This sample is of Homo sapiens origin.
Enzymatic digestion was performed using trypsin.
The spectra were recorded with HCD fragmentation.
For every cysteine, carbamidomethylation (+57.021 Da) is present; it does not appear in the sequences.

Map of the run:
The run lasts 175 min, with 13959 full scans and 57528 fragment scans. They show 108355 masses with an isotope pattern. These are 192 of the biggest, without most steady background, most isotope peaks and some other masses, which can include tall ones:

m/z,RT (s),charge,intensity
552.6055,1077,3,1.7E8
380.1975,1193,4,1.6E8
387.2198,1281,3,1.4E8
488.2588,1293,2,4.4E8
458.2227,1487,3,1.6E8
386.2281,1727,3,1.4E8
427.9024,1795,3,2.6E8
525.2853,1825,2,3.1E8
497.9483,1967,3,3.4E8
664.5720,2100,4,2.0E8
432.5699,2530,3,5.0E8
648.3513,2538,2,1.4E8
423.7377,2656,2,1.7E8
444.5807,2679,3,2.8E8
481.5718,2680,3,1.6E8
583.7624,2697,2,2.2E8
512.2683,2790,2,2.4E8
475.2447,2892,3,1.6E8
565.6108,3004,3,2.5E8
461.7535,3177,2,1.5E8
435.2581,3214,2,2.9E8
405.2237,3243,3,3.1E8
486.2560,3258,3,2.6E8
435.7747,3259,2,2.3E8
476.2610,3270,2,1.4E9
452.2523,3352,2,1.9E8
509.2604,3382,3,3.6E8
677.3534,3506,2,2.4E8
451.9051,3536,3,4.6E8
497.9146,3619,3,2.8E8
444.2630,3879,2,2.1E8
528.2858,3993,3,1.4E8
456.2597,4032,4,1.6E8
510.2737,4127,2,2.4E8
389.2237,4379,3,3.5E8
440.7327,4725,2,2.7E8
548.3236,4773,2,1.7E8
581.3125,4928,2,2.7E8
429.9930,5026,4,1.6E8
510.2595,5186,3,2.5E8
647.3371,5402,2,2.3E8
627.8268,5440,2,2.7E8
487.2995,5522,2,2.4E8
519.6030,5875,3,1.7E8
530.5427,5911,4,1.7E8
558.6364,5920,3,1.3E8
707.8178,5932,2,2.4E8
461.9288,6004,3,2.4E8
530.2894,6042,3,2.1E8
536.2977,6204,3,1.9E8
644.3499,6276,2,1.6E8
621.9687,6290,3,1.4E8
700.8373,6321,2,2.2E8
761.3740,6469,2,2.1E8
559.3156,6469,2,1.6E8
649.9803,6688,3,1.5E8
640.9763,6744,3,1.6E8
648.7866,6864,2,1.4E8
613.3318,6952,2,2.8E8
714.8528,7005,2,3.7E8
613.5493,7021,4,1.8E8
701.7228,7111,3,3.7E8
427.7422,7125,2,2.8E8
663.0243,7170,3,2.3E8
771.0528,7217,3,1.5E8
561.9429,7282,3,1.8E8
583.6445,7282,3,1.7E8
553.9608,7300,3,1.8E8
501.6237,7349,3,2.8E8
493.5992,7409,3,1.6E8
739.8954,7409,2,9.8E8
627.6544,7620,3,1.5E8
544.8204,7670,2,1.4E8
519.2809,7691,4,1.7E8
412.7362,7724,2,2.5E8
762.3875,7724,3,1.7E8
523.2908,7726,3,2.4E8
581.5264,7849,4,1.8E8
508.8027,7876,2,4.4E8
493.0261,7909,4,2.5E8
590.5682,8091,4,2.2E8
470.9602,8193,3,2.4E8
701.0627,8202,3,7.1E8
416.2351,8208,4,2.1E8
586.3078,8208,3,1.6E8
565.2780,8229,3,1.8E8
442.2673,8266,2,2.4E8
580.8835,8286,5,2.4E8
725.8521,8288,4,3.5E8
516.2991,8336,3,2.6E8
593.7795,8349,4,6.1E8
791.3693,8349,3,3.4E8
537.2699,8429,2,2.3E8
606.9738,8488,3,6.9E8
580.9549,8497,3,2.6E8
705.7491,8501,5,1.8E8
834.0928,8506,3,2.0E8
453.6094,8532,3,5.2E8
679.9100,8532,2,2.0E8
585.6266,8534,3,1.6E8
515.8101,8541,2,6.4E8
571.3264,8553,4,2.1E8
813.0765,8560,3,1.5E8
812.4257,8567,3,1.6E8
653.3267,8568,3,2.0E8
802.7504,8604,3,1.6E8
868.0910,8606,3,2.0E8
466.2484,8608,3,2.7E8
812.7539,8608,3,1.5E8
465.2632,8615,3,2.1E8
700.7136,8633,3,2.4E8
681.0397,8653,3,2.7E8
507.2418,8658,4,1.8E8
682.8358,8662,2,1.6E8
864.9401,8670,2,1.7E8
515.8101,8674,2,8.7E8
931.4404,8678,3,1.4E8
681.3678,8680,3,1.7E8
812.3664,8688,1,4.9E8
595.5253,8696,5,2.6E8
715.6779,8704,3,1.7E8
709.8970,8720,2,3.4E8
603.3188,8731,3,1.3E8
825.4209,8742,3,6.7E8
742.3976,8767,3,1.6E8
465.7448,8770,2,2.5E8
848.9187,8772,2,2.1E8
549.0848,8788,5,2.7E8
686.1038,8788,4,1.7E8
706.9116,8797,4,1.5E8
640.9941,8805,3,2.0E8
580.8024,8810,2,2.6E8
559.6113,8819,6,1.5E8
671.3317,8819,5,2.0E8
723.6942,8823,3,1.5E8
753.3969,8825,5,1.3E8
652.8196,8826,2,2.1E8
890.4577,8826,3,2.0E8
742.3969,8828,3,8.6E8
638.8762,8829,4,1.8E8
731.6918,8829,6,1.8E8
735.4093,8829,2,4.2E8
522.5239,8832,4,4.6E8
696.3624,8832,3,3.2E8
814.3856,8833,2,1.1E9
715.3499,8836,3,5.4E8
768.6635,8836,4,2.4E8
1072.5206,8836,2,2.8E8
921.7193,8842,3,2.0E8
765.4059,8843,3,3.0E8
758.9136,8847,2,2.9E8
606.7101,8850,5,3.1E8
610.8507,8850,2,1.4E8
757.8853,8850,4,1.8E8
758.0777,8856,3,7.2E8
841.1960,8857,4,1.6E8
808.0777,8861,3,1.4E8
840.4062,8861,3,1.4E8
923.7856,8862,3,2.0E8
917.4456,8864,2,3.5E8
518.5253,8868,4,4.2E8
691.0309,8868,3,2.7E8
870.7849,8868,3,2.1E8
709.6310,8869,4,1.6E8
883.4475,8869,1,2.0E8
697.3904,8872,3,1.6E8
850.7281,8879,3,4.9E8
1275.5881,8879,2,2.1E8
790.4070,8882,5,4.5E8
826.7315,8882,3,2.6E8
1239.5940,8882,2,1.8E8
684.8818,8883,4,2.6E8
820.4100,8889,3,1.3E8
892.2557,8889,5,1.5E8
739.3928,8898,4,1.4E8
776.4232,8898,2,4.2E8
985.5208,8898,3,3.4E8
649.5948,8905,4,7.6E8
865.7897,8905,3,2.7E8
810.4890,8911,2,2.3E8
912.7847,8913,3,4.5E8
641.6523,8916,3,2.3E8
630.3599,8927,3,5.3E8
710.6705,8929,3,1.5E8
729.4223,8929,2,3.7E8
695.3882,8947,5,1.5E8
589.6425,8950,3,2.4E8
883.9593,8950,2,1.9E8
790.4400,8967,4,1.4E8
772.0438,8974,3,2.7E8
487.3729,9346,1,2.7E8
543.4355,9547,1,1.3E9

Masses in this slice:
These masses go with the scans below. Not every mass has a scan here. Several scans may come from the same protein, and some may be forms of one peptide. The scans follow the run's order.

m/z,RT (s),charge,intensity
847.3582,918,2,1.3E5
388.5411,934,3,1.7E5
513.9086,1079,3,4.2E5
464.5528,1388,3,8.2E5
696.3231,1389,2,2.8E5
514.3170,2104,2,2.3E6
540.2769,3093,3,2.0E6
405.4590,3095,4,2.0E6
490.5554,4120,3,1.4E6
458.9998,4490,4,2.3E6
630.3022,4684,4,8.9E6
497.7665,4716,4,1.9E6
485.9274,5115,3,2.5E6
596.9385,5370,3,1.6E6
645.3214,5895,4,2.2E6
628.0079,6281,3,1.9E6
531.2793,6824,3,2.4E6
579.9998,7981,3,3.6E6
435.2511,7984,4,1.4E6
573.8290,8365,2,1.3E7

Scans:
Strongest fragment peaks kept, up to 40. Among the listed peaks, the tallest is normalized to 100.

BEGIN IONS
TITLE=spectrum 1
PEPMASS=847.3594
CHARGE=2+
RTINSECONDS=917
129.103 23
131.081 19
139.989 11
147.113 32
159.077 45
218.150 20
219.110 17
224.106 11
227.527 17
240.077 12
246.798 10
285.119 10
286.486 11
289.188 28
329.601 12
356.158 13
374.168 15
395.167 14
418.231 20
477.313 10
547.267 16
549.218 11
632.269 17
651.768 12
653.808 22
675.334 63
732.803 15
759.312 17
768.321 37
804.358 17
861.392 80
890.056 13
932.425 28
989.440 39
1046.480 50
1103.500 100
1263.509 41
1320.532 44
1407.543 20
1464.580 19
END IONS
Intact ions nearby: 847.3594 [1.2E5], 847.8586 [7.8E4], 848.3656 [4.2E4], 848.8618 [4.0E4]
Fragment matches: y1-H2O (129.103), a2 (131.081), y1 (147.113), b2 (159.077), y2 (218.150), y3 (289.188), b5-H2O (356.158), b5 (374.168), y4 (418.231), y5 (547.267), y14^2 (632.269), y15-H2O^2 (651.768), y7 (675.334), y17^2 (732.803), y18-H2O^2 (759.312), y18^2 (768.321), y8 (804.358), y9 (861.392), y10 (932.425), y11 (989.440), y12 (1046.480), y13 (1103.500), y14 (1263.509), y15 (1320.532), y17 (1464.580)
Assignment: SAAGSGCGGGAGEGAEEAAK
Match probability: 99%
Lower-ranked matches: none close

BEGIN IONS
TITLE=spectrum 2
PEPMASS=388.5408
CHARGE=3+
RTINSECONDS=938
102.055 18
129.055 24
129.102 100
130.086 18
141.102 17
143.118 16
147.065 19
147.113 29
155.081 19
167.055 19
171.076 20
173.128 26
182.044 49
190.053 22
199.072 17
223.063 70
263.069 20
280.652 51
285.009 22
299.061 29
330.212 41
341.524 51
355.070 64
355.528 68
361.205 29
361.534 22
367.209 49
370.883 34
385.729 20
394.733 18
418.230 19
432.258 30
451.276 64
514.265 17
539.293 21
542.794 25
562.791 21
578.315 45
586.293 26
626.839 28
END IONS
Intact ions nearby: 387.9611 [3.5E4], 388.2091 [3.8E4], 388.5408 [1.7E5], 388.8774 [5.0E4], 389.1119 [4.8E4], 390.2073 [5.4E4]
Fragment matches: imm E (102.055), y1-H2O (129.102), y1-NH3 (130.086), y1 (147.113), b2-CH4SO (199.072), b2 (263.069), y5^2 (330.212), prec-CH4SO^3 (367.209), y6-H2O^2 (385.729), y6^2 (394.733), y3 (432.258), y7^2 (451.276)
Assignment: DM(+15.99)LEVKERK
Match probability: 99%
Lower-ranked matches: none close

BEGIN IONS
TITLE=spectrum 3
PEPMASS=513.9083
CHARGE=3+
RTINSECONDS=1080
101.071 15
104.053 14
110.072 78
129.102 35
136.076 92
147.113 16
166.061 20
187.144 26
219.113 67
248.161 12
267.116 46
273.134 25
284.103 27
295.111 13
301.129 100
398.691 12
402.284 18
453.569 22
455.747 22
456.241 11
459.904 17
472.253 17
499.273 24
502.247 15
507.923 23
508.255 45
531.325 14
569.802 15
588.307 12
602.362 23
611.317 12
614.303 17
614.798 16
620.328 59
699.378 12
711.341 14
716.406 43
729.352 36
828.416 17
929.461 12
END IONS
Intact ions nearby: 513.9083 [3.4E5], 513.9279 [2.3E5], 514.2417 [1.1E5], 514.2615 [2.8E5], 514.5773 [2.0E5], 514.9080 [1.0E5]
Fragment matches: imm Q (101.071), imm M (104.053), imm H (110.072), y1-H2O (129.102), imm Y (136.076), y1 (147.113), y2 (248.161), a2 (267.116), b2 (295.111), y4 (472.253), y11-H2O^2 (614.303), y11-NH3^2 (614.798), y6-H2O (711.341), y6 (729.352), y7 (828.416), y8 (929.461)
Assignment: YMQSTTVEQSHTK
Match probability: 99%
Lower-ranked matches: none close
Looks chimeric with: YHTINGHNAEVRK, 3+, precursor 513.60. Ions: b2 (301.129), y3 (402.284), y4 (531.325), y5 (602.362), y6 (716.406)

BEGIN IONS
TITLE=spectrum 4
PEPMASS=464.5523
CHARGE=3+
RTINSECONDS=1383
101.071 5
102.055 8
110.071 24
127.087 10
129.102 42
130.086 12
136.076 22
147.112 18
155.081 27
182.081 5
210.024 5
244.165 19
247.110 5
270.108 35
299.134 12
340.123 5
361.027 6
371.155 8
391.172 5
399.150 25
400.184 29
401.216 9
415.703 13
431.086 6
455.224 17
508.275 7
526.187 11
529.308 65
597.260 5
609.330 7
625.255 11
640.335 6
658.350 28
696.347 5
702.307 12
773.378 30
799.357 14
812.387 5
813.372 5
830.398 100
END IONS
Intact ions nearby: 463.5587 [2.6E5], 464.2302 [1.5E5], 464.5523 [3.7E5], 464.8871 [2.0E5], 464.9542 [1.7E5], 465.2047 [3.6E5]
Fragment matches: imm E (102.055), imm H (110.071), y1-H2O (129.102), y1-NH3 (130.086), imm Y (136.076), y1 (147.112), y2 (244.165), b3 (340.123), y4 (508.275), b5 (526.187), a6 (597.260), b6 (625.255), y6 (696.347)
Assignment: SDHEGVASTTYPK
Match probability: 99%
Lower-ranked matches: none close

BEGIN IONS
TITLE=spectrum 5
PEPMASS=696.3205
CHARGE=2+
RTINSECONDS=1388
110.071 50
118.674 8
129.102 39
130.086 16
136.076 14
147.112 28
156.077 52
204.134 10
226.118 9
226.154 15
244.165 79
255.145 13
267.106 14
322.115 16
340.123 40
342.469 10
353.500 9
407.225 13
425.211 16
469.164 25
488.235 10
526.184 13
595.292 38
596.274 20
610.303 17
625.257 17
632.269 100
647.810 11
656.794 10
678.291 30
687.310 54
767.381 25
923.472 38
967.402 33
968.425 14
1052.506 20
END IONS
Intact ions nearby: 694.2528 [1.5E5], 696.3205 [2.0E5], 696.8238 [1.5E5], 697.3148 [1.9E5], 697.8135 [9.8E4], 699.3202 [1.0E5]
Same neutral mass as scan 4, at another charge and at about the same time. The peaks in common include that scan's b3, b5, b6, y1 and y2.
Fragment matches: imm H (110.071), y1-H2O (129.102), y1-NH3 (130.086), imm Y (136.076), y1 (147.112), y2-H2O (226.154), y2 (244.165), int HE (267.106), b3-H2O (322.115), b3 (340.123), y3 (407.225), y8-NH3^2 (425.211), b4 (469.164), b5 (526.184), y11^2 (595.292), b6 (625.257), b7-H2O (678.291), prec-H2O^2 (687.310), y7 (767.381), y9 (923.472), b10-H2O (967.402), y10 (1052.506)
Assignment: SDHEGVASTTYPK
Match probability: 90%
Lower-ranked matches: none close

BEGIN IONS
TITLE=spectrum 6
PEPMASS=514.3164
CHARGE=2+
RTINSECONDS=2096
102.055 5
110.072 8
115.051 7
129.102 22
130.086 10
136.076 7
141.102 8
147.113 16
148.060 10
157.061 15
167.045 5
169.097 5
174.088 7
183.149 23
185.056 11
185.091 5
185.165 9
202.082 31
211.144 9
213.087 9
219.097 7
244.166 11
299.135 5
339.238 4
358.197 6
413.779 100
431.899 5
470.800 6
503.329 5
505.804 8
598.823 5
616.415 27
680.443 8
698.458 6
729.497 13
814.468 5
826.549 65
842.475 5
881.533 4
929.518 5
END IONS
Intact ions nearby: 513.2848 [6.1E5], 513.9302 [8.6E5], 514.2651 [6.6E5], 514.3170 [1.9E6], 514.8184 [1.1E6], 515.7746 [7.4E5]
Fragment matches: y1-H2O (129.102), y1-NH3 (130.086), y1 (147.113), a2 (174.088), int PI-CO (183.149), b2-NH3 (185.056), b2 (202.082), int PI (211.144), b3 (299.135), y7^2 (413.779), y8^2 (470.800), y4 (503.329), prec-NH3^2 (505.804), y5 (616.415), int PIIRTV (680.443), y6 (729.497), y7 (826.549)
Assignment: SNPIIRTVK
Match probability: 99%
Lower-ranked matches: none close

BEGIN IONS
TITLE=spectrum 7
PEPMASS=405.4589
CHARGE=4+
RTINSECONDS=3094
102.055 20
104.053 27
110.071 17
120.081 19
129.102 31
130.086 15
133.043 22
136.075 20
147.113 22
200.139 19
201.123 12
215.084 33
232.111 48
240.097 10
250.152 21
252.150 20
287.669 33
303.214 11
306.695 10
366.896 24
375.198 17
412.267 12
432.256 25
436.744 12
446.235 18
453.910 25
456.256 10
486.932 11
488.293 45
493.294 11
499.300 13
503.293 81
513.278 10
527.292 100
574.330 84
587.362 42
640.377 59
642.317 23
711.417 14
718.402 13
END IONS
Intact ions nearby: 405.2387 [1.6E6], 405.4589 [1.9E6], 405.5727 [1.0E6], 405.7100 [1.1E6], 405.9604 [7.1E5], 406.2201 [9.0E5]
Fragment matches: imm E (102.055), imm M (104.053), y1-H2O (129.102), y1-NH3 (130.086), a1 (133.043), y1 (147.113), y2-H2O (200.139), y2-NH3 (201.123), a2 (232.111), y11^3 (453.910), y12^3 (486.932), y4 (488.293), int ERIN (513.278), y5 (587.362), y6 (718.402)
Assignment: CVERINEMVNRAK
Match probability: 99%
Lower-ranked matches: none close
Looks chimeric with: DIRAALAAERK, 3+, precursor 405.24. Ions: y2 (303.214), y3 (432.256), b4 (456.256), y4 (503.293), b5 (527.292), y5 (574.330), b6 (640.377), b7 (711.417)

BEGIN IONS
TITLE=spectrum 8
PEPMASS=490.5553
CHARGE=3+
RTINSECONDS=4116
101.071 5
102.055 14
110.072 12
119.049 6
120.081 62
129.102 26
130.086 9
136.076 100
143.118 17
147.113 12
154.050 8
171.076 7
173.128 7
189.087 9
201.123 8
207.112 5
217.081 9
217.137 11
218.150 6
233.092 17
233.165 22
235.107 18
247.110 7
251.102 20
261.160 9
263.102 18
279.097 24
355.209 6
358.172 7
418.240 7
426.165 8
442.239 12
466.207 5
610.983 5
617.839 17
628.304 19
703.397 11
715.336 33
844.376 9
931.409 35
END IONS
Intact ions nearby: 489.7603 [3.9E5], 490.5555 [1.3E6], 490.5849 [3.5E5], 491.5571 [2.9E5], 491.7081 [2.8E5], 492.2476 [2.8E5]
Fragment matches: imm E (102.055), imm H (110.072), imm F (120.081), y1-H2O (129.102), y1-NH3 (130.086), imm Y (136.076), y1 (147.113), int SE-CO (189.087), y2-NH3 (201.123), int SE (217.081), y2 (218.150), int FL-CO (233.165), int DF-CO (235.107), a2 (251.102), int FL (261.160), int DF (263.102), b2 (279.097), y3 (355.209), y7^2 (358.172), b3 (426.165), y4 (442.239), y9^2 (466.207), y6 (628.304), y7 (715.336), y8 (844.376), y9 (931.409)
Assignment: YDFLSESGESHAK
Match probability: 99%
Lower-ranked matches: none close

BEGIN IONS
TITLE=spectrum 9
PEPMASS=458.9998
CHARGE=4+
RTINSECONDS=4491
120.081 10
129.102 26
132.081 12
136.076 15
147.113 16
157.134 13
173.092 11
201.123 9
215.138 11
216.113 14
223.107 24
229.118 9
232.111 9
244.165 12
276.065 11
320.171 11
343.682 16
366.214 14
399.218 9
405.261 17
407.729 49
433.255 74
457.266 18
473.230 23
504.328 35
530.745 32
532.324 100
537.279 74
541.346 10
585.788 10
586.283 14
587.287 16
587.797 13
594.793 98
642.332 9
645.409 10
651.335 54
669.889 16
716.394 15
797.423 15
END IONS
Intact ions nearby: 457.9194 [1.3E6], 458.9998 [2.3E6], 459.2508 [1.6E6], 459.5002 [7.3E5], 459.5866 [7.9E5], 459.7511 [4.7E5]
Fragment matches: none
Assignment: not identified

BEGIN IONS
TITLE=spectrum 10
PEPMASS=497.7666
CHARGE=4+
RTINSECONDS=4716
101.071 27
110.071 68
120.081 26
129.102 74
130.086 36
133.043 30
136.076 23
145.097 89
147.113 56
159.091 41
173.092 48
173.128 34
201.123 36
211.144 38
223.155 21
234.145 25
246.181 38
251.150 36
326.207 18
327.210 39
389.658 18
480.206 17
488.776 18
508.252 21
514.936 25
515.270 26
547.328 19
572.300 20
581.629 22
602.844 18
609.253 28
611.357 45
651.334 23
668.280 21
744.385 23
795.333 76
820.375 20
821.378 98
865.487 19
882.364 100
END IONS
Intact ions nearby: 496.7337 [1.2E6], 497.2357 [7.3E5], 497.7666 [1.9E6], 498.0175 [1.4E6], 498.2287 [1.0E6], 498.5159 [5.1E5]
Fragment matches: imm Q (101.071), imm H (110.071), y1-H2O (129.102), y1-NH3 (130.086), imm C(cam) (133.043), y1 (147.113), a2 (223.155), y2 (246.181), b2 (251.150), b4 (508.252), b12^3 (514.936), b12^3+i (515.270), y9^2 (547.328), b14^3 (581.629), y10-NH3^2 (602.844), y10^2 (611.357), b10^2 (651.334), b5 (668.280)
Assignment: HLEQCVQLRHLQAEVK
Match probability: 99%
Lower-ranked matches: none close

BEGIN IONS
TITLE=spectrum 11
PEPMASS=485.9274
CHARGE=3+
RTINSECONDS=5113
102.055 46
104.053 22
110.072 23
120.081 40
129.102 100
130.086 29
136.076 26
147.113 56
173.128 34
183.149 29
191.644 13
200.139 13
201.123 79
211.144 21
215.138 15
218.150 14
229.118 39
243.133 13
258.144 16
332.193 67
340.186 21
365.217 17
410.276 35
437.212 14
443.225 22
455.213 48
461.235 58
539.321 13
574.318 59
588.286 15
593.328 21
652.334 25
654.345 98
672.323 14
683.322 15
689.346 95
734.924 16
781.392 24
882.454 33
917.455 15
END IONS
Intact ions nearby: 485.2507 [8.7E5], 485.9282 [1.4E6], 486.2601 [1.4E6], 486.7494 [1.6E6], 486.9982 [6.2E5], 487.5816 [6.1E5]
Fragment matches: imm E (102.055), y1-H2O (129.102), y1-NH3 (130.086), y1 (147.113), int PI-CO (183.149), b2 (200.139), int DL-CO (201.123), int PI (211.144), int IE-CO (215.138), int DL (229.118), int IE (243.133), y2-NH3 (258.144), y3 (332.193), int PIE (340.186), b4 (410.276), y4-H2O (443.225), int PIED (455.213), y4 (461.235), b5 (539.321), y5 (574.318), b6 (654.345), y6-NH3 (672.323), int PIEDLD (683.322), y6 (689.346), b8 (882.454), y8 (917.455)
Assignment: KAPIEDLDLEGQK
Match probability: 99%
Lower-ranked matches: none close

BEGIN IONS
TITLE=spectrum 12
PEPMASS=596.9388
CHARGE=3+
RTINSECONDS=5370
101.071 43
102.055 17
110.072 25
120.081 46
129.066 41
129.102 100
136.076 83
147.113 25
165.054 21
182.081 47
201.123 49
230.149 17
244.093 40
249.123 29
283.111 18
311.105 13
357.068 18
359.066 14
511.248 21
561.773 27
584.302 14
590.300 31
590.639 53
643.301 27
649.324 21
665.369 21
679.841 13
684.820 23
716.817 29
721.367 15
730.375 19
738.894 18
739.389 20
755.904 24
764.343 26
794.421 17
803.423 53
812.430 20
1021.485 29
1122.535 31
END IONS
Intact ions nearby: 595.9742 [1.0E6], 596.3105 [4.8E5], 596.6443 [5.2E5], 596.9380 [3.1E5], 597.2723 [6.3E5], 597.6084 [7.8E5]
Fragment matches: a2 (101.071), b2 (129.066), y1-H2O (129.102), imm Y (136.076), y1 (147.113), b3 (244.093), y8^2 (511.248), y9^2 (561.773), y10^2 (643.301), y4 (649.324), y11-CH4SO^2 (684.820), y11^2 (716.817), y5 (764.343), y8 (1021.485), y9 (1122.535)
Assignment: GADIM(+15.99)YTGTVDCWRK
Match probability: 99%
Lower-ranked matches: none close

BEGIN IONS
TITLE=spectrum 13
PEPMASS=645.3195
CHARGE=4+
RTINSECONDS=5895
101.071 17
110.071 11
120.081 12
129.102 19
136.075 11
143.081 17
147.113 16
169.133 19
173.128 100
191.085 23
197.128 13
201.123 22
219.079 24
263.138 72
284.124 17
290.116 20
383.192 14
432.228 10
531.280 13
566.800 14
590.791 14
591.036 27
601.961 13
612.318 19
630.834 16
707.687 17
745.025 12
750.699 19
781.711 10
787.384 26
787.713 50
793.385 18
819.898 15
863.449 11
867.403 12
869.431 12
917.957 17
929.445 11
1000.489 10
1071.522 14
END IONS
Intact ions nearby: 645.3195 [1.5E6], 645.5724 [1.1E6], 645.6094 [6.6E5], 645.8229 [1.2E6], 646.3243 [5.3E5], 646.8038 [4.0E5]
Fragment matches: imm Q (101.071), imm H (110.071), imm F (120.081), y1-H2O (129.102), y1 (147.113), a2 (173.128), b2 (201.123), y17^3 (707.687), y18^3 (750.699), y19^3 (793.385)
Assignment: SLQEAEQLQREHEQFQHAIEK
Match probability: 55%
Lower-ranked matches: none close

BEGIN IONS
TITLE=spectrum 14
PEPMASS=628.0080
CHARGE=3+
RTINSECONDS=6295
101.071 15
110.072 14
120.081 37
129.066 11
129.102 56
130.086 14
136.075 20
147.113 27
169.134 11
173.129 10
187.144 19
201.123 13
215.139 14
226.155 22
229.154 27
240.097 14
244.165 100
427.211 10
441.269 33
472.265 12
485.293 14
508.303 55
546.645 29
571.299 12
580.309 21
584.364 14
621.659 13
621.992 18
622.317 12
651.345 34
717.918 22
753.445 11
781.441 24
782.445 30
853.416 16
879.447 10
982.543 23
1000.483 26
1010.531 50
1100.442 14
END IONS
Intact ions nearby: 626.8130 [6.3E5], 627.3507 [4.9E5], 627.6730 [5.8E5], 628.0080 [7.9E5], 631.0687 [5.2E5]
Fragment matches: y1-H2O (129.102), y1-NH3 (130.086), imm Y (136.075), y1 (147.113), y2-H2O (226.155), y2 (244.165), prec-H2O^3 (621.659), prec-NH3^3 (621.992)
Assignment: YYETGSIKPGVIGGSKPK as its M+1 isotope
Match probability: 20%
Lower-ranked matches: TITN(+0.98)LEGSPSRSPRLPR (confidence 10%)

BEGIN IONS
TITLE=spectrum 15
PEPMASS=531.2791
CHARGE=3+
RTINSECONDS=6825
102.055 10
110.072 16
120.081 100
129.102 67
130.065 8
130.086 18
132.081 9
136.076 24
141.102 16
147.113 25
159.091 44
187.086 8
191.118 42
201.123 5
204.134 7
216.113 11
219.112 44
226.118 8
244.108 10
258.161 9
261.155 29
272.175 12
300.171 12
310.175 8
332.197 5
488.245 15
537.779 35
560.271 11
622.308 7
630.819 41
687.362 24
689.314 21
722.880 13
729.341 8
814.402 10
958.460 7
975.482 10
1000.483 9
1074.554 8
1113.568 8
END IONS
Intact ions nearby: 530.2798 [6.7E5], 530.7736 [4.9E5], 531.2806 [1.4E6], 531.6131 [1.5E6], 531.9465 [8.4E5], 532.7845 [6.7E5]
Fragment matches: imm F (120.081), y1-H2O (129.102), y1-NH3 (130.086), y1 (147.113), imm W (159.091), a2 (191.118), b2 (219.112), y2 (261.155), int LW-CO (272.175), int LW (300.171), b3 (332.197), y9^2 (488.245), y10^2 (537.779), y11-NH3^2 (622.308), y11^2 (630.819), y12^2 (687.362), y13^2 (722.880), y9-NH3 (958.460), y9 (975.482), y10 (1074.554)
Assignment: FALWVGRTPTSDNK
Match probability: 99%
Lower-ranked matches: none close

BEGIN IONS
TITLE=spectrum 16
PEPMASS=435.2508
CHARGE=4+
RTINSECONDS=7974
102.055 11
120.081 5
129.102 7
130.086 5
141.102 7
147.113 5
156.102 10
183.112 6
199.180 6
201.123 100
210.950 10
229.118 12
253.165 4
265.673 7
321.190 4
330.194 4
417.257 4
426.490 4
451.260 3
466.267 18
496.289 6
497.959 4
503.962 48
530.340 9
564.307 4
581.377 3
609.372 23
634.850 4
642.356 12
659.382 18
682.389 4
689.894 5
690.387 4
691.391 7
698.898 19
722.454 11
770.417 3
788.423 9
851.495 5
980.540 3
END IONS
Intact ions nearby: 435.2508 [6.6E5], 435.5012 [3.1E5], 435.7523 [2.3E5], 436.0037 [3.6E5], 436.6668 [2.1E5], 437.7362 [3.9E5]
Fragment matches: imm E (102.055), y1-H2O (129.102), y1-NH3 (130.086), y1 (147.113), a2 (201.123), b2 (229.118), y4^2 (265.673), y5-H2O^2 (321.190), y5^2 (330.194), y3 (417.257), y7^2 (451.260), y11^3 (466.267), int LRPE (496.289), y12^3 (503.962), y4 (530.340), y9^2 (564.307), y10^2 (642.356), y5 (659.382), y11-H2O^2 (689.894), y11-NH3^2 (690.387), y11^2 (698.898), y6-H2O (770.417), y6 (788.423)
Assignment: DILLRPELEELRNK
Match probability: 99%
Lower-ranked matches: none close

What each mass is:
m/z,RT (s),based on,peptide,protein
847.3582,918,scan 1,SAAGSGCGGGAGEGAEEAAK,TRIO
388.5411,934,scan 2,DM(+15.99)LEVKERK,ERC2
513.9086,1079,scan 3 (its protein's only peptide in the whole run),YMQSTTVEQSHTK,SEMA4D (rests on one peptide)
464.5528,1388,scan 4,SDHEGVASTTYPK,ERC2
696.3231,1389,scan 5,SDHEGVASTTYPK,ERC2
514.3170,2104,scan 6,SNPIIRTVK,CYB5R3
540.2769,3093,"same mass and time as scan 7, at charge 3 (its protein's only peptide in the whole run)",CVERINEMVNRAK,NAGK (rests on one peptide)
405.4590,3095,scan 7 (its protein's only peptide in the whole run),CVERINEMVNRAK,NAGK (rests on one peptide)
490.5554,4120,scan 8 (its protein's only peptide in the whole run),YDFLSESGESHAK,ADARB1 (rests on one peptide)
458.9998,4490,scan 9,not assigned,-
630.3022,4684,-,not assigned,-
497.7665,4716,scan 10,HLEQCVQLRHLQAEVK,TRIO
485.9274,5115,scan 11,KAPIEDLDLEGQK,TRIO
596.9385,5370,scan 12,GADIM(+15.99)YTGTVDCWRK,SLC25A6 (or a close relative)
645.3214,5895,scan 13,SLQEAEQLQREHEQFQHAIEK (uncertain),"TRIO, if the peptide is right"
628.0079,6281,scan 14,YYETGSIKPGVIGGSKPK as its M+1 isotope (only a guess),-
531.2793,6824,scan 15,FALWVGRTPTSDNK,TRIO
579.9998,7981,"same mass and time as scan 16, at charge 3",DILLRPELEELRNK,CYB5R3
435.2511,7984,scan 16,DILLRPELEELRNK,CYB5R3
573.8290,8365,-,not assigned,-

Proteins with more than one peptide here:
- Scans 1, 10, 11 and 15: 4 peptides of Triple functional domain protein (TRIO, O75962). These scans cover residues 22-41, 269-281, 902-917 and 1555-1568 of its 3097 residues. Scan 13 may belong here too.
- Scans 2, 4 and 5: 2 peptides of ERC protein 2 (ERC2, O15083). These scans cover residues 65-77 and 532-540 of its 957 residues.
- Scans 6 and 16: 2 peptides of NADH-cytochrome b5 reductase 3 (CYB5R3, P00387). These scans cover residues 165-173 and 215-228 of its 301 residues.